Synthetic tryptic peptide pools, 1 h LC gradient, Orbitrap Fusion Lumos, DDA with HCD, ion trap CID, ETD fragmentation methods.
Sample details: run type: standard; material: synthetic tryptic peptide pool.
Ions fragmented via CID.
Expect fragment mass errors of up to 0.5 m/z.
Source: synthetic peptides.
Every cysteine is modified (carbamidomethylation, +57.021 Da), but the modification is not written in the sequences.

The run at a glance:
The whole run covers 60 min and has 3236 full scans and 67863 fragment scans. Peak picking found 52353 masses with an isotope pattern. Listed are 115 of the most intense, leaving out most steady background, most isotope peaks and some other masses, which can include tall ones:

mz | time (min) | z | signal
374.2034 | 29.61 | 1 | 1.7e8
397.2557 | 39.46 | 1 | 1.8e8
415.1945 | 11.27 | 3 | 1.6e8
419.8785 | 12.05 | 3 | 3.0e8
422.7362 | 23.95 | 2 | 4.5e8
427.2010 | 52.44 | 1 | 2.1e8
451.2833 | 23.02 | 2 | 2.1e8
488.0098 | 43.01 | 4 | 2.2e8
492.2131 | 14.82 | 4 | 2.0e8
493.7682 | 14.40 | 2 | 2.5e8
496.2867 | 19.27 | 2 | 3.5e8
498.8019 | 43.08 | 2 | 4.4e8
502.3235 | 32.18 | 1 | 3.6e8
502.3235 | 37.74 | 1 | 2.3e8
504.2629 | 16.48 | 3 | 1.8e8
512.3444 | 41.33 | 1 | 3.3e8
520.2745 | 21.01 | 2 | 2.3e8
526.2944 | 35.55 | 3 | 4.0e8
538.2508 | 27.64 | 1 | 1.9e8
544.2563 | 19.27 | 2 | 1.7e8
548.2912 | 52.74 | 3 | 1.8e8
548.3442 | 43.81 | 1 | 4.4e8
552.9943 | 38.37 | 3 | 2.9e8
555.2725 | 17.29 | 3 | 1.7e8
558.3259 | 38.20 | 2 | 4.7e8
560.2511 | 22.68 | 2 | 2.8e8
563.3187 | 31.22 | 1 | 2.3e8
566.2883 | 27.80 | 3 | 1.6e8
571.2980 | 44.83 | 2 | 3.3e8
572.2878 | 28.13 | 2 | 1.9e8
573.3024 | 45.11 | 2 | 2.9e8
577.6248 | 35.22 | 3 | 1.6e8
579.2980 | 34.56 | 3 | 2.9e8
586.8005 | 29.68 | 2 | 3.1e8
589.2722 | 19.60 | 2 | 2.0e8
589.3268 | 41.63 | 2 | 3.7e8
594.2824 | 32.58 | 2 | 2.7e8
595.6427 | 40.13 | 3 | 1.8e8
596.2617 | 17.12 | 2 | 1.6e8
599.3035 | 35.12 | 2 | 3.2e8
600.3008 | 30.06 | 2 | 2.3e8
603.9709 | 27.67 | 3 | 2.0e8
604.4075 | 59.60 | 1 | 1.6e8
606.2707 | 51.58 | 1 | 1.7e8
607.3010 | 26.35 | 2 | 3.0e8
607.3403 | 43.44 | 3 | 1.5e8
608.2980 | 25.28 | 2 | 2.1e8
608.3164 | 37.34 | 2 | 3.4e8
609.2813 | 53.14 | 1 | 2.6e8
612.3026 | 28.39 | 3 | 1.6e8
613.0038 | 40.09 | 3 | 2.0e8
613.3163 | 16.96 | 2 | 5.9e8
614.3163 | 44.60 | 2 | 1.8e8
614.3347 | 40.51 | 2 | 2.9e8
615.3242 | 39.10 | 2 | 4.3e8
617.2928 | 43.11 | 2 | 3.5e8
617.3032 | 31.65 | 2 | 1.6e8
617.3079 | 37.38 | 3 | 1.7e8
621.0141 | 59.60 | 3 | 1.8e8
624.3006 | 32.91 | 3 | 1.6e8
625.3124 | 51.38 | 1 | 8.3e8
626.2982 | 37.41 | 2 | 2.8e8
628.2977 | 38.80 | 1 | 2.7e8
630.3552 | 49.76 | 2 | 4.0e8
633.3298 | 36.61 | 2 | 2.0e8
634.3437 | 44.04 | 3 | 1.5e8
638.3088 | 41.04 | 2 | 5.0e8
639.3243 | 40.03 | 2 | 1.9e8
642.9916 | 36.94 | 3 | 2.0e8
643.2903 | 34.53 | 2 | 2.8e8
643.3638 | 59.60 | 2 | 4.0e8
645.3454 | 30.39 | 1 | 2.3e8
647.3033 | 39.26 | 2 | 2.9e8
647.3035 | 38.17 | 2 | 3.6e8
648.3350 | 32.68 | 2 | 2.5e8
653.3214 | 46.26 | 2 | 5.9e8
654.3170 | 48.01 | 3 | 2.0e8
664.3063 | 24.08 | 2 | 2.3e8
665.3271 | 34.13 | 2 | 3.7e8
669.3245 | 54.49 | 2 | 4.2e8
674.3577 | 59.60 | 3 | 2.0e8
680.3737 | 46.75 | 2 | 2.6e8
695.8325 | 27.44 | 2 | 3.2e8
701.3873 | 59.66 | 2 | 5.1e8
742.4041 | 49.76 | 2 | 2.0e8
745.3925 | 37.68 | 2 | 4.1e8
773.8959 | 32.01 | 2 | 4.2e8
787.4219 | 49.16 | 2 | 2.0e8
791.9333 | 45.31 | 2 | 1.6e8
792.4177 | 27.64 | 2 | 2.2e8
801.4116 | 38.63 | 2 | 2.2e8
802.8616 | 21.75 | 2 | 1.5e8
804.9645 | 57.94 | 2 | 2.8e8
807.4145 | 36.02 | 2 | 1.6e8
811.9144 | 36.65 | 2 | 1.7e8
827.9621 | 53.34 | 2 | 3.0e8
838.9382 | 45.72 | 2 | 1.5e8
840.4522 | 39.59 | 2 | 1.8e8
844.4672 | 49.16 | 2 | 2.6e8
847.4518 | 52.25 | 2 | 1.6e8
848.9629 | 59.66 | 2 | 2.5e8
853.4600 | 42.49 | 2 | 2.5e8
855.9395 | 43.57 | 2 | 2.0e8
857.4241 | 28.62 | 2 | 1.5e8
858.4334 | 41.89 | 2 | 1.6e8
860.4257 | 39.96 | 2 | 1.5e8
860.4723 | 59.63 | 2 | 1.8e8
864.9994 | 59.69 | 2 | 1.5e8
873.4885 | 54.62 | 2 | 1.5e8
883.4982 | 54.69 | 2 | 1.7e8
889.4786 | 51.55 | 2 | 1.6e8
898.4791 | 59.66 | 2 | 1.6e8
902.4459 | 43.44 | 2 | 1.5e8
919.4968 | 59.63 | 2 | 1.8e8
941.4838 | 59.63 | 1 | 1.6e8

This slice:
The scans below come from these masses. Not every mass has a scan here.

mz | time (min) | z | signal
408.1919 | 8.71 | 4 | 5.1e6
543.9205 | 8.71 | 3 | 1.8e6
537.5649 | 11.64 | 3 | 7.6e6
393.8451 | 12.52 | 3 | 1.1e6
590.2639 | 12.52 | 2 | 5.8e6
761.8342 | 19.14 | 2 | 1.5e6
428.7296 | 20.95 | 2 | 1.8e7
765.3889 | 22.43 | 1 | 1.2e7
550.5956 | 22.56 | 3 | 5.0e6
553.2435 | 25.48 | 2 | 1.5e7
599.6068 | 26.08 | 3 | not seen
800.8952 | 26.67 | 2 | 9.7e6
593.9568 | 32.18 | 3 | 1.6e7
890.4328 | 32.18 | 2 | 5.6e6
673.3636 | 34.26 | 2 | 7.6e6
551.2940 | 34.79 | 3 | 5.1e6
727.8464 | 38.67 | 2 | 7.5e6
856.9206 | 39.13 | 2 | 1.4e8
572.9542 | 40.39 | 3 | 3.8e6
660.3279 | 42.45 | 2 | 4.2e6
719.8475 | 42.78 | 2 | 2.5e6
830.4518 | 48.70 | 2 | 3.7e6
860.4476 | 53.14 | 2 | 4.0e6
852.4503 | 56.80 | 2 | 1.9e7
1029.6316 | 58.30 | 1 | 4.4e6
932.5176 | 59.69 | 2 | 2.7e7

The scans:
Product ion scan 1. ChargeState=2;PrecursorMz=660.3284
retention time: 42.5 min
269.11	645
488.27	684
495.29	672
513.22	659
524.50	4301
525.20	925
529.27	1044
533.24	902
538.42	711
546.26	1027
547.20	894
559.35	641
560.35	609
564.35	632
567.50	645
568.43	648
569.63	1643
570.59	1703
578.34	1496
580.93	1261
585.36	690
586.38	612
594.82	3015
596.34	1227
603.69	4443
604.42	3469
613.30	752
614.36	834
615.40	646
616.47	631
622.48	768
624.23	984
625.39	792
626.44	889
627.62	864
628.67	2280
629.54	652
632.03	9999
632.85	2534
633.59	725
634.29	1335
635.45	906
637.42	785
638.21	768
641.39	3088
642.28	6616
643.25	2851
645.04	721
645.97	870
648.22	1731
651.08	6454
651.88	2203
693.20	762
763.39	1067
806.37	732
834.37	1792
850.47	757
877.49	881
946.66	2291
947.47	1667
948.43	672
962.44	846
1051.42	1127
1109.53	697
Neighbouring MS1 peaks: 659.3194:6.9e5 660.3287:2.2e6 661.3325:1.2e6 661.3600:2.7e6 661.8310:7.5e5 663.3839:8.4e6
Candidates, best first:
- LPDDGDEPVLHL (99%)
Fragment matches: y2 at 269.11; y5 at 578.34; y10 at 1109.53; y11(2+) at 603.69; b6 at 613.30; b10 at 1051.42; b11(2+) or y11-18(2+) at 594.82; p-18(2+) at 651.08

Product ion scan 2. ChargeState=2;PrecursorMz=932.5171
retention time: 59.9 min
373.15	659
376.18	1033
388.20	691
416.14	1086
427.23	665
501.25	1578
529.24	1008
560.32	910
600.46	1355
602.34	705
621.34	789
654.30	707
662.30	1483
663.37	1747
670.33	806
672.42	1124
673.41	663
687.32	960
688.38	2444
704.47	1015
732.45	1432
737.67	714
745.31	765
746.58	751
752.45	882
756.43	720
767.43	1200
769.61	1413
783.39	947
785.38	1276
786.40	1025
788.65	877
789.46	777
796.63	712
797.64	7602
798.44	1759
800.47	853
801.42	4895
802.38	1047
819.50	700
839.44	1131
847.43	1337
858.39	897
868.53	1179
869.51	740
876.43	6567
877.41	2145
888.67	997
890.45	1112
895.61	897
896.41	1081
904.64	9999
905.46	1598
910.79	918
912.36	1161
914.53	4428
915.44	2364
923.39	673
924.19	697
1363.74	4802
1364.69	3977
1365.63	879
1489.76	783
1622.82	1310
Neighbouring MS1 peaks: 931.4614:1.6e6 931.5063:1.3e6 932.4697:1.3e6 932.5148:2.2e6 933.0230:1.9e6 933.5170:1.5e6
Candidates, best first:
- DSGLQPFGSLFLLITQK (35%)
- none of these (65%)
Fragment matches: y3 at 376.18; y5 at 602.34; y10(2+) at 560.32; y12 at 1363.74; y13(2+) at 746.58; b4 at 373.15; b5 at 501.25; b7 at 745.31; y13-18(2+) at 737.67; b8-17 at 785.38; p-18(2+) at 923.39; y12 M+1 at 1364.69

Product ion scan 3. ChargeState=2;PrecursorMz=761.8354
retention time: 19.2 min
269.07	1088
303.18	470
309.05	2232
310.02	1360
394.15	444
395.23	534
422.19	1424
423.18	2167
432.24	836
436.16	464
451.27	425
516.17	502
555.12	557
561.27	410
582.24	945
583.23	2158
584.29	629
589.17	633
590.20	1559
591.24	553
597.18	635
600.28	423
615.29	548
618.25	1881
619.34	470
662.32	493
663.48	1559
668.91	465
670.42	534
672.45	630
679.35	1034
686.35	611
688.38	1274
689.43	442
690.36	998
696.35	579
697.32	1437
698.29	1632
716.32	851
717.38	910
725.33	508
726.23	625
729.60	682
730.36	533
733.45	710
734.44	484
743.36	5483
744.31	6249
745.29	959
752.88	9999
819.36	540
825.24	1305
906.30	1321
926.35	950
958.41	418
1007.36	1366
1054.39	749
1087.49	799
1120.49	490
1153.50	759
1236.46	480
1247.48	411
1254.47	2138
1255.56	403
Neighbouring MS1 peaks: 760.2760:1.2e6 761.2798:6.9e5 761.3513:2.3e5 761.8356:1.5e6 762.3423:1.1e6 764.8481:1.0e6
Candidates, best first:
- MHTVKTPYECQE (99%)
Fragment matches: y3 at 436.16; y6 at 825.24; y7 at 926.35; y8 at 1054.39; y9 at 1153.50; y10 at 1254.47; y11(2+) at 696.35; b2 at 269.07; b5 at 597.18; b6 at 698.29; b8 at 958.41; b9 at 1087.49; b10 at 1247.48; b11(2+) at 688.38; y10-18 at 1236.46; b4-18 at 451.27; p-18(2+) at 752.88; y10 M+1 at 1255.56

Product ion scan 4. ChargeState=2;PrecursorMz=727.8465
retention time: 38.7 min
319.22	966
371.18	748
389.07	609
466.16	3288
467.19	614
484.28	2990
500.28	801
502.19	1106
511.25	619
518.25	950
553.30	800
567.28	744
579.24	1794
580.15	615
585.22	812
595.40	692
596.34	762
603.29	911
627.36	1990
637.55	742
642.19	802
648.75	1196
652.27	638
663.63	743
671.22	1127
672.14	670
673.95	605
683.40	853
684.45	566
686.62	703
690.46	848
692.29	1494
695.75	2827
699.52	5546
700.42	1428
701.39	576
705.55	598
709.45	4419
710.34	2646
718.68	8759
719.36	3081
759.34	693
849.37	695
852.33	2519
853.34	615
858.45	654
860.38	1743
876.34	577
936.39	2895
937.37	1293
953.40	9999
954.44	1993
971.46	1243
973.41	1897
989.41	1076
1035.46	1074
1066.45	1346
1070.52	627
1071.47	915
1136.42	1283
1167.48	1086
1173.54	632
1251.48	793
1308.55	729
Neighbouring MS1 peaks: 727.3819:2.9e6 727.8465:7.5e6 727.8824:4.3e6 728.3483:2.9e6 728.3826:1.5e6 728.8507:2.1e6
Candidates, best first:
- GTETITCILM(+15.99)DGK (99%)
Fragment matches: y3 at 319.22; y4 at 466.16; y5 at 579.24; y6 at 692.29; y7 at 852.33; y8 at 953.40; y9 at 1066.45; y10 at 1167.48; y11(2+) at 648.75; y12(2+) at 699.52; b4 at 389.07; b5 at 502.19; b6 at 603.29; b8 at 876.34; b9 at 989.41; b10 at 1136.42; b11 at 1251.48; b12 at 1308.55; y8-17 at 936.39; y12-18(2+) at 690.46; b4-18 at 371.18; b5-18 at 484.28; b6-18 at 585.22; b8-18 at 858.45; b9-18 at 971.46; p-18(2+) at 718.68; y4 M+1 at 467.19; y5 M+1 at 580.15; y7 M+1 at 853.34; y8-17 M+1 at 937.37; y8 M+1 at 954.44

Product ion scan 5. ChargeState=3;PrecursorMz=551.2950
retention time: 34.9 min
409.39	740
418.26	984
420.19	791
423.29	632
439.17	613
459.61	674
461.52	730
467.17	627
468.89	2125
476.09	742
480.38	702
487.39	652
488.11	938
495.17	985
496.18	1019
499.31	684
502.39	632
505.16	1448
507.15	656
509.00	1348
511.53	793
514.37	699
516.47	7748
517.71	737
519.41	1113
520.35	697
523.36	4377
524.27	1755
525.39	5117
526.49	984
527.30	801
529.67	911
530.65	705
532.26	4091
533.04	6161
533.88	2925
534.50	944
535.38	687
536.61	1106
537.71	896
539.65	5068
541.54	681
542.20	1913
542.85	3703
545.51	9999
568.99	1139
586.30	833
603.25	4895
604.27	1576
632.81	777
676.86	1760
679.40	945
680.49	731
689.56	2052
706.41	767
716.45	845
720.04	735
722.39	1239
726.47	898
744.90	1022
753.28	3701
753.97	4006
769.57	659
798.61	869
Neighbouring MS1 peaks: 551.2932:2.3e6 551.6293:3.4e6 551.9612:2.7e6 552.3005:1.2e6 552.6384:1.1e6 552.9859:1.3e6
Candidates, best first:
- HEATGPLETISQLQK (99%)
Fragment matches: y4 at 516.47; y5 at 603.25; y6 at 716.45; b4 at 439.17; b5 at 496.18; b7 at 706.41; b8(2+) at 418.26; b9(2+) at 468.89; b10(2+) at 525.39; b11(2+) at 568.99; b13(2+) at 689.56; b14(2+) at 753.28; y5-17 at 586.30; p-18(3+) at 545.51; y5 M+1 at 604.27

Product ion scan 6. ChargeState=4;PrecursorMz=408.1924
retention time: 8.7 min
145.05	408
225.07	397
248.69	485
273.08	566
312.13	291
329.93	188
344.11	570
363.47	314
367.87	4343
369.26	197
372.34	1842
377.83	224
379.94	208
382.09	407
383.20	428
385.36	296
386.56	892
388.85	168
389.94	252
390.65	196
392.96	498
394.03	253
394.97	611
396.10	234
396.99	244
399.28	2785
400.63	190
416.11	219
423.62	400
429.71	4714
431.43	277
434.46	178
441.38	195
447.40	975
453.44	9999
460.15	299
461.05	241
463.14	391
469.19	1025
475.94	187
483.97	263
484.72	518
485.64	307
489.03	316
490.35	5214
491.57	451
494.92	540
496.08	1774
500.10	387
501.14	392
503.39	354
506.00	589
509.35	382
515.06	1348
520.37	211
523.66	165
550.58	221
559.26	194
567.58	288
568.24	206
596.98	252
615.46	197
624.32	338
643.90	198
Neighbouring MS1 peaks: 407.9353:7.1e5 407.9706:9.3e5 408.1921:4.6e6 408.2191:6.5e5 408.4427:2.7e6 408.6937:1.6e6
Candidates, best first:
- SGQAGEGHHTGDLAHR (99%)
Fragment matches: y2 at 312.13; y3 at 383.20; y10(3+) at 367.87; y12(3+) at 429.71; y15(3+) at 515.06; b2 at 145.05; b3 at 273.08; b4 at 344.11; y13-18(3+) at 447.40; y13(3+) or y8(2+) at 453.44; y14(3+) or y4 at 496.08

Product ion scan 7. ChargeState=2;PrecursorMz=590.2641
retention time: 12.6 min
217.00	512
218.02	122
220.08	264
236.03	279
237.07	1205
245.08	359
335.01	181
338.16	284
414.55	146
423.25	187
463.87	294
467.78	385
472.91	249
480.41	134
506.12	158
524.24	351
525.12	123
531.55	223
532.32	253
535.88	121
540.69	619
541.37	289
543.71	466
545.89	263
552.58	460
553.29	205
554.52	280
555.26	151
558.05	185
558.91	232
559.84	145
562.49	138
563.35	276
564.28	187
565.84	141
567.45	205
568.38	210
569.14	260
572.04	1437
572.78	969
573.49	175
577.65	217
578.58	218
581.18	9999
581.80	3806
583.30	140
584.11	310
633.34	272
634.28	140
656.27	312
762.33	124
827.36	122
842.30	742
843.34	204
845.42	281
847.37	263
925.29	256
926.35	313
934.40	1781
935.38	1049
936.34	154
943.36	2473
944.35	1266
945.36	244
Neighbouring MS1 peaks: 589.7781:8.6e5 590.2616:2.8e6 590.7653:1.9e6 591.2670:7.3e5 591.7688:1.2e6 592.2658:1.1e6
Candidates, best first:
- VHTGESPHVCG (99%)
Fragment matches: y2 at 236.03; y5 at 569.14; y6 at 656.27; y8 at 842.30; y9 at 943.36; y10(2+) at 540.69; b2 at 237.07; b3 at 338.16; b5 at 524.24; b8 at 845.42; y9-18 at 925.29; p-18(2+) at 581.18; b5 M+1 at 525.12; y8 M+1 at 843.34

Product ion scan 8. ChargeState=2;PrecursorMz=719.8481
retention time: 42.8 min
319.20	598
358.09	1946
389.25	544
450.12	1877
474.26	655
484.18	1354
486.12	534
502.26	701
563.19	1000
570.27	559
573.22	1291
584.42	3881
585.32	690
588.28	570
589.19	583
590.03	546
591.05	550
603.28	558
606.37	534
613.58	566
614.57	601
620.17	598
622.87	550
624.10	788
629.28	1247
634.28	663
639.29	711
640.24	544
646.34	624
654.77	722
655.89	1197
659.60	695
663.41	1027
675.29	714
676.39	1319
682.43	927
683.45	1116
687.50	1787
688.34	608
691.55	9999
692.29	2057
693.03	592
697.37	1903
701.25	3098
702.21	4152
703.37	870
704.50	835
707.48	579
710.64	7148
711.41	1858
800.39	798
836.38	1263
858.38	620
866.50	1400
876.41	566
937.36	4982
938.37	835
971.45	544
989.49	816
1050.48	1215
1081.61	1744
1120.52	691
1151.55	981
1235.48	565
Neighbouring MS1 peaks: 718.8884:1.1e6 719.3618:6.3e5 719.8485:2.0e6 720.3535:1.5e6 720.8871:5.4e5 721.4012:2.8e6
Against scan 4, this peptide measures about 16.00 Da lighter. The peaks in common include that scan's b4, b5, b6, b8, b9 and y3. Moved by the same mass: that scan's b10 to 1120.52, b11 to 1235.48, y4 to 450.12, y5 to 563.19, y6 to 676.39.
Candidates, best first:
- GTETITCILMDGK (99%)
Fragment matches: y3 at 319.20; y4 at 450.12; y5 at 563.19; y6 at 676.39; y7 at 836.38; y8 at 937.36; y9 at 1050.48; y10 at 1151.55; y12(2+) at 691.55; b4 at 389.25; b5 at 502.26; b6 at 603.28; b8 at 876.41; b9 at 989.49; b10 at 1120.52; b11 at 1235.48; y12-18(2+) at 682.43; b5-18 at 484.18; b8-18 at 858.38; b9-18 at 971.45; a5 at 474.26; p-18(2+) at 710.64; y8 M+1 at 938.37

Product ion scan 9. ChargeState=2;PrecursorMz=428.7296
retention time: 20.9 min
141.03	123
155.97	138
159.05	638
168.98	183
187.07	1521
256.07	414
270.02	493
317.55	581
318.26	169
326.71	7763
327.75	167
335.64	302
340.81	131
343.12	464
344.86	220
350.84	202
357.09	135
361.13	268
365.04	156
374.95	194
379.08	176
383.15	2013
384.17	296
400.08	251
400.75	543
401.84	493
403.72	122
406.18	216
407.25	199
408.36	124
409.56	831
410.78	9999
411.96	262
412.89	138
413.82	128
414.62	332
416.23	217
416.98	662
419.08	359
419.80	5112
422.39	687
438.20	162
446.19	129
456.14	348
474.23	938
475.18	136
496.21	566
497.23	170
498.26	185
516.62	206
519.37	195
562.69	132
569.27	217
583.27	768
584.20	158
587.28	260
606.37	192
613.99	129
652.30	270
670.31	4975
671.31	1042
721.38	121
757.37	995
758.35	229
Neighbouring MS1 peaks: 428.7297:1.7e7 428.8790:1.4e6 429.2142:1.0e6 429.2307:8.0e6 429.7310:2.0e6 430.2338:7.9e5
Candidates, best first:
- VSSSLINH (99%)
Fragment matches: y2 at 270.02; y3 at 383.15; y4 at 496.21; y5 at 583.27; y6 at 670.31; y6(2+) at 335.64; y7 at 757.37; b2 at 187.07; b4 at 361.13; b5 at 474.23; b6 at 587.28; y6-18 at 652.30; y6-18(2+) at 326.71; b3-18 at 256.07; b4-18 at 343.12; b5-18 at 456.14; b6-18 at 569.27; a2 at 159.05; p-18(2+) at 419.80; y3 M+1 at 384.17; b5 M+1 at 475.18; y4 M+1 at 497.23; y5 M+1 at 584.20; y6 M+1 at 671.31; y7 M+1 at 758.35

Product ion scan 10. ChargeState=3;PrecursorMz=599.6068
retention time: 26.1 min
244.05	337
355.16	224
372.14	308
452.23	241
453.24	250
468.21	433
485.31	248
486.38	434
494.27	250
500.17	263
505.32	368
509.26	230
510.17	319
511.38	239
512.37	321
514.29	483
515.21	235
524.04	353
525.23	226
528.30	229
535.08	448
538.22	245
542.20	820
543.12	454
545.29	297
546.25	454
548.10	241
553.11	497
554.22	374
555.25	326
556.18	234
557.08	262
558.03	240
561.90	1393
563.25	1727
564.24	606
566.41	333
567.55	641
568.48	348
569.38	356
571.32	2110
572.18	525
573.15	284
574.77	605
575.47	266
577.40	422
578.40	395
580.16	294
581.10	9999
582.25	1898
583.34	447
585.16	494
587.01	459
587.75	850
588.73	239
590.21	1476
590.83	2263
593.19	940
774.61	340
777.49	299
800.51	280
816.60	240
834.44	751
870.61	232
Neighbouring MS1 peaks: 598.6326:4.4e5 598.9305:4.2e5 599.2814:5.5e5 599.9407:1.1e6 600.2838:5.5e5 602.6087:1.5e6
Candidates, best first: unidentified

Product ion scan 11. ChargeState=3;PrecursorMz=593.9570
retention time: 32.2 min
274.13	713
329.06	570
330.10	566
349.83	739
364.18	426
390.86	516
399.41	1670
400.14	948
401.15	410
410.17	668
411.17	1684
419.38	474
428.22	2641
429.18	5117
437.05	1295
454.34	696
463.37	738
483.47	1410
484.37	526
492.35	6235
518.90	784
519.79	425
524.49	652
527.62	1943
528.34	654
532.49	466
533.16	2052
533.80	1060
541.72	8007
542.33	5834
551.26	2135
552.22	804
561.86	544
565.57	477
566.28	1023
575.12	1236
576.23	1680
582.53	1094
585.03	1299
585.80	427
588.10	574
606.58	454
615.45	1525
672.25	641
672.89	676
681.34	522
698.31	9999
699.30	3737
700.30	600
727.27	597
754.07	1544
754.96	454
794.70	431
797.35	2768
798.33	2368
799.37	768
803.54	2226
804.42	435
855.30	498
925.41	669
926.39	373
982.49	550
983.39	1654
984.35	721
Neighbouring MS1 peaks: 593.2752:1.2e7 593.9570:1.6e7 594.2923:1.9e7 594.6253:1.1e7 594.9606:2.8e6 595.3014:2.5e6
Candidates, best first:
- FHNAEQAGQVFNYVR (99%)
Fragment matches: y2 at 274.13; y4 at 551.26; y5 at 698.31; y6 at 797.35; y7 at 925.41; y7(2+) at 463.37; y8 at 982.49; y9(2+) at 527.62; b6 at 727.27; b7(2+) at 400.14; b8 at 855.30; b8(2+) at 428.22; b9 at 983.39; b9(2+) at 492.35; b10(2+) at 541.72; b11(2+) at 615.45; b12(2+) at 672.25; b13(2+) at 754.07; b14(2+) at 803.54; y5-17 at 681.34; y4 M+1 at 552.22; y5 M+1 at 699.30; y7 M+1 at 926.39; b9 M+1 at 984.35

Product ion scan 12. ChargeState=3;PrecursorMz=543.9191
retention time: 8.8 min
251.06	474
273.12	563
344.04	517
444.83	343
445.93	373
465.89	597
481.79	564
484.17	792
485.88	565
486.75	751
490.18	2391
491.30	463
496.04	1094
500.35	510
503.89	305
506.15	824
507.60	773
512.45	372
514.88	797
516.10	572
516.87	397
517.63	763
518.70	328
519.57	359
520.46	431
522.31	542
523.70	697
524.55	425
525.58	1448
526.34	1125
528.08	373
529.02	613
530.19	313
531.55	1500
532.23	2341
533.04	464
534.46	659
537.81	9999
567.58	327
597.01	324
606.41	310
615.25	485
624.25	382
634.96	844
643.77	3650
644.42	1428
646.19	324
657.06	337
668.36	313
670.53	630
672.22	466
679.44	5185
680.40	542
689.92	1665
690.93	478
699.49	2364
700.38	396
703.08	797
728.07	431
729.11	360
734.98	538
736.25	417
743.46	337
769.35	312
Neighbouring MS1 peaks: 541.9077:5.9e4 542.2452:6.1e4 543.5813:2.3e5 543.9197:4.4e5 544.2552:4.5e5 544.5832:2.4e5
Candidates, best first:
- SGQAGEGHHTGDLAHR (99%)
Fragment matches: y6 at 668.36; y7 at 769.35; y12(2+) at 643.77; y13(2+) at 679.44; b3 at 273.12; y12-18(2+) at 634.96; y14(3+) or y4 at 496.04; p-18(3+) at 537.81

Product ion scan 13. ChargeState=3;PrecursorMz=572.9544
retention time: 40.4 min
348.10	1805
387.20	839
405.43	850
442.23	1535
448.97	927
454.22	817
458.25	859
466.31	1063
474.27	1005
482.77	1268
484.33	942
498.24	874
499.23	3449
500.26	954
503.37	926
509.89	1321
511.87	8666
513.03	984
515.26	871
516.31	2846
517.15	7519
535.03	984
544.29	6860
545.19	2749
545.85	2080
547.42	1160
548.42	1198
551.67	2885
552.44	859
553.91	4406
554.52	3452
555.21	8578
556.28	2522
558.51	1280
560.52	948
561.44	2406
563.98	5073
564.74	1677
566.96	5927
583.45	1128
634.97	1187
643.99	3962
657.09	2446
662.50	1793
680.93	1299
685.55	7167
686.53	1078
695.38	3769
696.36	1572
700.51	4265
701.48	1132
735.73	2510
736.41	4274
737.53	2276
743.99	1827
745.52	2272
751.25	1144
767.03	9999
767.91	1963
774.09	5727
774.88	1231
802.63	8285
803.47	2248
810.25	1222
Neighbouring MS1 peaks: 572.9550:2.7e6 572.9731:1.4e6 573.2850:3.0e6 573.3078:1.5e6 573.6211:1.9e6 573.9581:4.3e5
Candidates, best first:
- SPYGFFAHDPVNLPR (99%)
Fragment matches: y4 at 499.23; y6 at 695.38; y8(2+) at 474.27; y9(2+) at 509.89; y10(2+) at 583.45; y11(2+) at 657.09; y12(2+) at 685.55; y13(2+) at 767.03; y14(3+) at 544.29; b3 at 348.10; b8(2+) at 454.22; b10(2+) at 560.52; b4-18 at 387.20; b9(2+) or y13(3+) at 511.87; p-18(3+) at 566.96; y4 M+1 at 500.26; y6 M+1 at 696.36

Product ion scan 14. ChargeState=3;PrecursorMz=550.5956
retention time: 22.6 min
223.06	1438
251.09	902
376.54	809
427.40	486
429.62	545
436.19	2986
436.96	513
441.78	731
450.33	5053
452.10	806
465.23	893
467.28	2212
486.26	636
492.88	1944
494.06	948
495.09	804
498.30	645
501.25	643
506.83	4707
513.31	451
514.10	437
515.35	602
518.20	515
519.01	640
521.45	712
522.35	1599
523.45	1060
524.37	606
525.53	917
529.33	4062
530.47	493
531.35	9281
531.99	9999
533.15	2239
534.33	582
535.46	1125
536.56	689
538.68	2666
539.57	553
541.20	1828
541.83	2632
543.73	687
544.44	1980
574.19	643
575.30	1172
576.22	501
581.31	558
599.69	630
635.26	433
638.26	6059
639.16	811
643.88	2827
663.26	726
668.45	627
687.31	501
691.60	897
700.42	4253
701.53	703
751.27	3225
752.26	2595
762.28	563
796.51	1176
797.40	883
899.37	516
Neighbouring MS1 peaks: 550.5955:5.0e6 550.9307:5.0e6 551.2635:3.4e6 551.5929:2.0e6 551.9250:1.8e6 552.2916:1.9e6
Candidates, best first:
- SYLHNHFIGEGM(+15.99)TK (99%)
Fragment matches: y4 at 452.10; y5 at 581.31; y6 at 638.26; y7 at 751.27; y9(2+) at 518.20; y10(2+) at 575.30; y11(2+) at 643.88; y12(2+) at 700.42; y12(3+) at 467.28; b4 at 501.25; b7 at 899.37; b7(2+) at 450.33; b8(2+) at 506.83; b9(2+) at 535.46; b10(2+) at 599.69; a2 at 223.06; b2 or b4(2+) at 251.09; y7(2+) or b6(2+) at 376.54; y6 M+1 at 639.16

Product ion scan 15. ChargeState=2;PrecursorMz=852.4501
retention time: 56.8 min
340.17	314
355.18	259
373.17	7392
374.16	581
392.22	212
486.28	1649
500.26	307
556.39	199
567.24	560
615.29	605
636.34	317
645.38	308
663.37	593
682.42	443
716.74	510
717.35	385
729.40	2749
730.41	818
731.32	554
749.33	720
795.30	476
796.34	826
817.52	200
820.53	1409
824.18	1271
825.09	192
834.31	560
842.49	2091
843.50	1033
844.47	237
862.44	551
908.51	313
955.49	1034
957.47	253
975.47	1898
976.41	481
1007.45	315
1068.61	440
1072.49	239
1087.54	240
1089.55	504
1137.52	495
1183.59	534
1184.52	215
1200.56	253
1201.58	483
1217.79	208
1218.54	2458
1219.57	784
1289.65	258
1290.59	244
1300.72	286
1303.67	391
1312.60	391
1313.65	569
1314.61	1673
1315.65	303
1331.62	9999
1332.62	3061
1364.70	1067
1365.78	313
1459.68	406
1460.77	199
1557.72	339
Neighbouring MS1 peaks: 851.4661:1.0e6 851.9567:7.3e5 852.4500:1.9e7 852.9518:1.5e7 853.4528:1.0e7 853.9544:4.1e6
Candidates, best first:
- MLFEDLLLNEIPEK (99%)
Fragment matches: y3 at 373.17; y4 at 486.28; y5 at 615.29; y6 at 729.40; y7 at 842.49; y8 at 955.49; y9 at 1068.61; y10 at 1183.59; y11 at 1312.60; y12 at 1459.68; b3 at 392.22; b5 at 636.34; b6 at 749.33; b7 at 862.44; b8 at 975.47; b9 at 1089.55; b10 at 1218.54; b11 at 1331.62; b13 at 1557.72; y3-18 at 355.18; b8-18 at 957.47; b9-17 at 1072.49; b10-18 at 1200.56; b10-17 at 1201.58; b11-18 at 1313.65; b11-17 at 1314.61; a11 at 1303.67; y6 M+1 at 730.41; b8 M+1 at 976.41; y10 M+1 at 1184.52; b10 M+1 at 1219.57; b11-17 M+1 at 1315.65; b11 M+1 at 1332.62; y12 M+1 at 1460.77

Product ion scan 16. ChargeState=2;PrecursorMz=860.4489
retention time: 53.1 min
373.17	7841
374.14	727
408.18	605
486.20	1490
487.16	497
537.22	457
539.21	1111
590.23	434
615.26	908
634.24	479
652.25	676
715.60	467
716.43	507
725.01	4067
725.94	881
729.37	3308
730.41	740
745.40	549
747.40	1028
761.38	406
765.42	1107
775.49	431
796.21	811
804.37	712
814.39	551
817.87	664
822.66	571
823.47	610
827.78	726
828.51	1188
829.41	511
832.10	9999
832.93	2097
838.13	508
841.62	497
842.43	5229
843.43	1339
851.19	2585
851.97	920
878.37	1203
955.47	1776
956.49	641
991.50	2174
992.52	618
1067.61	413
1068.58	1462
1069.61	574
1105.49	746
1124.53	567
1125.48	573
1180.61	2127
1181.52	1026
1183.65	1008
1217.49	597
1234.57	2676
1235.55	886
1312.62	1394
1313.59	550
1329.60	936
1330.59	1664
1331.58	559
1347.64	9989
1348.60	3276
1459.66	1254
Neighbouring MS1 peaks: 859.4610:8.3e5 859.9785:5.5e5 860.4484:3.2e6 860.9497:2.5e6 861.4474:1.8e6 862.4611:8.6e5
Relative to scan 15, this peptide measures about 16.00 Da heavier. The peaks in common include scan 15's y5, y6, y7, y8, y9, y10, y11 and y12. Moved by the same mass: scan 15's b3 to 408.18, b5 to 652.25, b6 to 765.42, b7 to 878.37, b8 to 991.50.
Candidates, best first:
- M(+15.99)LFEDLLLNEIPEK (99%)
Fragment matches: y3 at 373.17; y4 at 486.20; y5 at 615.26; y6 at 729.37; y7 at 842.43; y8 at 955.47; y9 at 1068.58; y10 at 1183.65; y11 at 1312.62; y12 at 1459.66; b3 at 408.18; b4 at 537.22; b5 at 652.25; b6 at 765.42; b7 at 878.37; b8 at 991.50; b9 at 1105.49; b10 at 1234.57; b11 at 1347.64; b5-18 at 634.24; b6-18 at 747.40; b10-17 at 1217.49; b11-18 at 1329.60; b11-17 at 1330.59; p-18(2+) at 851.19; y3 M+1 at 374.14; y4 M+1 at 487.16; y7 M+1 at 843.43; y8 M+1 at 956.49; b8 M+1 at 992.52; y9 M+1 at 1069.61; b10 M+1 at 1235.55; y11 M+1 at 1313.59; b11-17 M+1 at 1331.58; b11 M+1 at 1348.60

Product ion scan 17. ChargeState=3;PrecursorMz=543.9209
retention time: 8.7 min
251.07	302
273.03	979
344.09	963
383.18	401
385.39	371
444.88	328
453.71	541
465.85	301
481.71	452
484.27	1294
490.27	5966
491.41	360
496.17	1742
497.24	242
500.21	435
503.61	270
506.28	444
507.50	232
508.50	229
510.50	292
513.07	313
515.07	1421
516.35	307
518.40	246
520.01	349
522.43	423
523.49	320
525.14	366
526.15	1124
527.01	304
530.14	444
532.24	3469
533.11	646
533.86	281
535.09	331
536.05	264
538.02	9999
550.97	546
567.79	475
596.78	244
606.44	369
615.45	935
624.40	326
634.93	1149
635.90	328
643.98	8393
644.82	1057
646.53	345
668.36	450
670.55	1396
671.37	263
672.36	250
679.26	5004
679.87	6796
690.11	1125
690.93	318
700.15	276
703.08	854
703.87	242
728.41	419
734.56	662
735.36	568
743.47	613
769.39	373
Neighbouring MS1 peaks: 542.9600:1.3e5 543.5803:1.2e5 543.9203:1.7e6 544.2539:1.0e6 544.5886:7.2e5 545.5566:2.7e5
Same neutral mass as scan 6, in a different charge state and at about the same time. The peaks in common include that scan's b3, b4 and y15(3+).
Candidates, best first:
- SGQAGEGHHTGDLAHR (99%)
Fragment matches: y4 at 496.17; y6 at 668.36; y7 at 769.39; y12(2+) at 643.98; y13(2+) at 679.26; y15(3+) at 515.07; b3 at 273.03; b4 at 344.09; b6 at 530.14; y12-18(2+) at 634.93; y11(2+) or b13-18(2+) at 615.45; p-18(3+) at 538.02; y4 M+1 at 497.24

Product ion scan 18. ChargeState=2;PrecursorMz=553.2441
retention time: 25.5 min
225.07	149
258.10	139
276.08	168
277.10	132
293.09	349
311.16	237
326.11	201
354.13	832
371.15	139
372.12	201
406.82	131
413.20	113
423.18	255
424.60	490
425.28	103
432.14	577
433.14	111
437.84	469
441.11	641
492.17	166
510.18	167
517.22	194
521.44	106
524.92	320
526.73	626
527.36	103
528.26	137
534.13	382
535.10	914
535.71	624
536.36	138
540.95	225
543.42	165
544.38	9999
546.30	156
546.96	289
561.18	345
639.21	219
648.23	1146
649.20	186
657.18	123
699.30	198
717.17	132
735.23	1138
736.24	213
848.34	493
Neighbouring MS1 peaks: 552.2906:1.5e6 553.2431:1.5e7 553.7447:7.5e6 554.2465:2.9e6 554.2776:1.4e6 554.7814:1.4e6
Candidates, best first:
- QELSSEFEH (99%)
Fragment matches: y3 at 432.14; y4 at 561.18; y5 at 648.23; y6 at 735.23; y7 at 848.34; y7(2+) at 424.60; b3-17 at 354.13; b4-17 at 441.11; p-18(2+) at 544.38; y3 M+1 at 433.14; y5 M+1 at 649.20; y6 M+1 at 736.24

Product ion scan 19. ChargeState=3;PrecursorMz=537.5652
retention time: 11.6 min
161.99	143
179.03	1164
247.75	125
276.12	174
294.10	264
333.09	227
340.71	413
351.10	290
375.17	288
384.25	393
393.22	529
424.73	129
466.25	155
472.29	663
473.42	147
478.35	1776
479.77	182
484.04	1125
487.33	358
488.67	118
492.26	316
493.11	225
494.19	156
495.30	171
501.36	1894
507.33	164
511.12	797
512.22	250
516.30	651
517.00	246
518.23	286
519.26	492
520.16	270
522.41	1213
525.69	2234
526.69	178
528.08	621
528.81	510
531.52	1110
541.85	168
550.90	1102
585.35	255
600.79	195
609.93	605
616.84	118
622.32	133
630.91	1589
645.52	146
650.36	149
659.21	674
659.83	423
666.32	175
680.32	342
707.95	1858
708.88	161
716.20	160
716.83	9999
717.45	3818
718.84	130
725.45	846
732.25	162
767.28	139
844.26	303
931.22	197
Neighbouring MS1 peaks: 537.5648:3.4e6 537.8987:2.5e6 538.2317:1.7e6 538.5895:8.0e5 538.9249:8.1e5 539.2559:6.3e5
Candidates, best first:
- RVHTGESPHVCGDC (99%)
Fragment matches: y1 at 179.03; y2 at 294.10; y3 at 351.10; y4 at 511.12; y7 at 844.26; y11(2+) at 609.93; b3 at 393.22; b6 at 680.32; b6(2+) at 340.71; b7(2+) at 384.25; b9(2+) at 501.36; b10(2+) at 550.90; b11(2+) at 630.91; b12(2+) at 659.21; b13(2+) at 716.83; b13(3+) at 478.35; y3-18 at 333.09; b9-18(2+) at 492.26; b13-18(2+) at 707.95; p-18(3+) at 531.52; y4 M+1 at 512.22

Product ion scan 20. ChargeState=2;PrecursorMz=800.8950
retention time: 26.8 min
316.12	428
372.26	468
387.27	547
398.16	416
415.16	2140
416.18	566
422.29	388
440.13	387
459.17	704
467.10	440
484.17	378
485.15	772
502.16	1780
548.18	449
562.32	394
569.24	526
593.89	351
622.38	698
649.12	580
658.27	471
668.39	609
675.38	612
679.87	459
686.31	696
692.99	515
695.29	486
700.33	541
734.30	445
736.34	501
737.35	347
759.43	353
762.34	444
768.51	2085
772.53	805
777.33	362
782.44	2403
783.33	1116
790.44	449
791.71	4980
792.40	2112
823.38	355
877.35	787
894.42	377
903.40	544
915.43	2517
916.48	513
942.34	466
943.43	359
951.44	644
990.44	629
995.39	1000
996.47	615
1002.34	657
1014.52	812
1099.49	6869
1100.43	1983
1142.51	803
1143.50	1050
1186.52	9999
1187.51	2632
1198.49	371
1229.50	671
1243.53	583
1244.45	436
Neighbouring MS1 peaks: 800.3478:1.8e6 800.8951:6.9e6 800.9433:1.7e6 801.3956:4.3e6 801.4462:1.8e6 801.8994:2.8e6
Candidates, best first:
- NSNVPVLDSSESPQK (99%)
Fragment matches: y3 at 372.26; y4 at 459.17; y6 at 675.38; y7 at 762.34; y8 at 877.35; y9 at 990.44; y11 at 1186.52; y11(2+) at 593.89; y13(2+) at 700.33; b3 at 316.12; b4 at 415.16; b11 at 1142.51; b12 at 1229.50; y6-17 at 658.27; b4-17 at 398.16; b10-18 at 995.39; a5 at 484.17; p-18(2+) at 791.71; b4 M+1 at 416.18; y11 M+1 at 1187.51

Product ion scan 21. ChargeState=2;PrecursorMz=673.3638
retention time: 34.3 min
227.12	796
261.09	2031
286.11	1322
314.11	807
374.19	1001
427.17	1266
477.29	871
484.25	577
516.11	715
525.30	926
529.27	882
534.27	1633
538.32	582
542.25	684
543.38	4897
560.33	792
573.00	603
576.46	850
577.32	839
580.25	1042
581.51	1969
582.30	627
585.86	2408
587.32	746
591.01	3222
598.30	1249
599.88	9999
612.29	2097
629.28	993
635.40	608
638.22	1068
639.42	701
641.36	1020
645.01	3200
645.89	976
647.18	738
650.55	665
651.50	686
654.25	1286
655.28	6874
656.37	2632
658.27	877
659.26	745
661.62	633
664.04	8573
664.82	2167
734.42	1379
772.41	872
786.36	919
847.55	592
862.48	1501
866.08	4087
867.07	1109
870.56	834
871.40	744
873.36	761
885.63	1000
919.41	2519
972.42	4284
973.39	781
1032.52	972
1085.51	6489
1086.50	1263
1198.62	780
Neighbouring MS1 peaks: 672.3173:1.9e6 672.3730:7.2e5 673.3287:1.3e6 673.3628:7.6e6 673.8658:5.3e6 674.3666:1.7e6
Candidates, best first:
- SPELGKSSSVLLE (99%)
Fragment matches: y2 at 261.09; y3 at 374.19; y5 at 560.33; y6 at 647.18; y7 at 734.42; y8 at 862.48; y9 at 919.41; y10 at 1032.52; y11(2+) at 581.51; b3 at 314.11; b4 at 427.17; b5 at 484.25; b6 at 612.29; b8 at 786.36; b9 at 873.36; b10 at 972.42; b11 at 1085.51; b11(2+) at 543.38; b12 at 1198.62; b12(2+) at 599.88; y5-18 at 542.25; y6-18 at 629.28; a3 at 286.11; p-18(2+) at 664.04; b10 M+1 at 973.39; b11 M+1 at 1086.50

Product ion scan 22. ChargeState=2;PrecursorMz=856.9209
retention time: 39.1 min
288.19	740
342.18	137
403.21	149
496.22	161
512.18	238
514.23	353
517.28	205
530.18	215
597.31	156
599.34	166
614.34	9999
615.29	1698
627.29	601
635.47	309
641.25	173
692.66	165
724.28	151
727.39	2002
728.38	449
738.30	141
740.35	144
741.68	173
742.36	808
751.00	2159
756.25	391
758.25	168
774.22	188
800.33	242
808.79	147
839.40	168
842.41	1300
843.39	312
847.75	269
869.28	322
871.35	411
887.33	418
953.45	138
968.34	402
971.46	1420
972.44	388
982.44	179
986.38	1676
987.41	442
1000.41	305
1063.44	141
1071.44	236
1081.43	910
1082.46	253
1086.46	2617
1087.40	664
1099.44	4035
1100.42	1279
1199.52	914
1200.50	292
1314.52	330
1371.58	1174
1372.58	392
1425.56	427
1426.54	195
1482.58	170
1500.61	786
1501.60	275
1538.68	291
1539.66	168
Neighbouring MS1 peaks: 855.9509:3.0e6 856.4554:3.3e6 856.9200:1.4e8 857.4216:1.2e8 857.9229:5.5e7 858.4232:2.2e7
Candidates, best first:
- IVEGDLDEDLPNDLR (99%)
Fragment matches: y2 at 288.19; y3 at 403.21; y4 at 517.28; y5 at 614.34; y6 at 727.39; y7 at 842.41; y8 at 971.46; y9 at 1086.46; y10 at 1199.52; y11 at 1314.52; y12 at 1371.58; y13 at 1500.61; y13(2+) at 751.00; y14(2+) at 800.33; b3 at 342.18; b5 at 514.23; b6 at 627.29; b7 at 742.36; b8 at 871.35; b9 at 986.38; b10 at 1099.44; b13 at 1425.56; b14 at 1538.68; y8-18 at 953.45; y13-18 at 1482.58; b5-18 at 496.22; b7-18 at 724.28; b9-18 at 968.34; b10-18 at 1081.43; a10 at 1071.44; y5 M+1 at 615.29; y6 M+1 at 728.38; y8 M+1 at 972.44; b9 M+1 at 987.41; y9 M+1 at 1087.40; b10 M+1 at 1100.42; y10 M+1 at 1200.50; y12 M+1 at 1372.58; b13 M+1 at 1426.54; y13 M+1 at 1501.60; b14 M+1 at 1539.66

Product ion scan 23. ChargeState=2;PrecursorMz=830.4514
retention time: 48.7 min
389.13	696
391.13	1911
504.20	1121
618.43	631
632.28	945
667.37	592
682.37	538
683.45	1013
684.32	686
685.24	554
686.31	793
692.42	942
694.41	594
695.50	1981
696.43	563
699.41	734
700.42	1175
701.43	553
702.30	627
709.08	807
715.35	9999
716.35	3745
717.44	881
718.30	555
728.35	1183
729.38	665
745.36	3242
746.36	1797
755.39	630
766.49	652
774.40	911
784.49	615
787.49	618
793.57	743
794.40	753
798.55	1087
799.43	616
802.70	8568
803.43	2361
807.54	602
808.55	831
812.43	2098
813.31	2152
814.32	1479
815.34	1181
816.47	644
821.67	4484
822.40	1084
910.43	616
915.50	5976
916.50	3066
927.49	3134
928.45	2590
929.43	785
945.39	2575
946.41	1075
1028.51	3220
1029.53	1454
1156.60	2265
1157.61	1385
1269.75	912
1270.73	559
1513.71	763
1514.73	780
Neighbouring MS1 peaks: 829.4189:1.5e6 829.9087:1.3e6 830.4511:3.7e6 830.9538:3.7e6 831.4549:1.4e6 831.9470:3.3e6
Candidates, best first:
- NEFLQLSLPTQLEK (99%)
Fragment matches: y3 at 389.13; y5 at 618.43; y6 at 715.35; y8 at 915.50; y9 at 1028.51; y10 at 1156.60; y11 at 1269.75; y12(2+) at 709.08; b3 at 391.13; b4 at 504.20; b5 at 632.28; b6 at 745.36; b8 at 945.39; b13 at 1513.71; b6-17 at 728.35; b8-18 at 927.49; p-18(2+) at 821.67; p-17(2+) at 822.40; y6 M+1 at 716.35; b6-17 M+1 at 729.38; b6 M+1 at 746.36; y8 M+1 at 916.50; b8 M+1 at 946.41; y9 M+1 at 1029.53; y10 M+1 at 1157.61; y11 M+1 at 1270.73; b13 M+1 at 1514.73

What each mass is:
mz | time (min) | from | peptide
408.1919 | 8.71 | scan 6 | SGQAGEGHHTGDLAHR
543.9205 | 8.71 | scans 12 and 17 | SGQAGEGHHTGDLAHR
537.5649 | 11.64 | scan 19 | RVHTGESPHVCGDC
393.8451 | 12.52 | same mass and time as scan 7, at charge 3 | VHTGESPHVCG
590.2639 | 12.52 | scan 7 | VHTGESPHVCG
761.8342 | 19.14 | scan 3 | MHTVKTPYECQE
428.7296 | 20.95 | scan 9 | VSSSLINH
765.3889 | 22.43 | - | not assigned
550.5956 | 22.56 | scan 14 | SYLHNHFIGEGM(+15.99)TK
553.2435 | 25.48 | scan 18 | QELSSEFEH
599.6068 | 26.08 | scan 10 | not assigned
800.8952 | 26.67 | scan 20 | NSNVPVLDSSESPQK
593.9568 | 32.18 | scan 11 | FHNAEQAGQVFNYVR
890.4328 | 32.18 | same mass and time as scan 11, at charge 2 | FHNAEQAGQVFNYVR
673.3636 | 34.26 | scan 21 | SPELGKSSSVLLE
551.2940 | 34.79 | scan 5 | HEATGPLETISQLQK
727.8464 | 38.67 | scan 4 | GTETITCILM(+15.99)DGK
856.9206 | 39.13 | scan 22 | IVEGDLDEDLPNDLR
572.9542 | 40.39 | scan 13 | SPYGFFAHDPVNLPR
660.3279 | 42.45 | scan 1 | LPDDGDEPVLHL
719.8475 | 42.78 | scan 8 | GTETITCILMDGK
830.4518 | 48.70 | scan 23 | NEFLQLSLPTQLEK
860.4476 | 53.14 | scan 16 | M(+15.99)LFEDLLLNEIPEK
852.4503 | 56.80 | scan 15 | MLFEDLLLNEIPEK
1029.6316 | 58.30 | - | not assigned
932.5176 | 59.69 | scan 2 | DSGLQPFGSLFLLITQK (only a guess)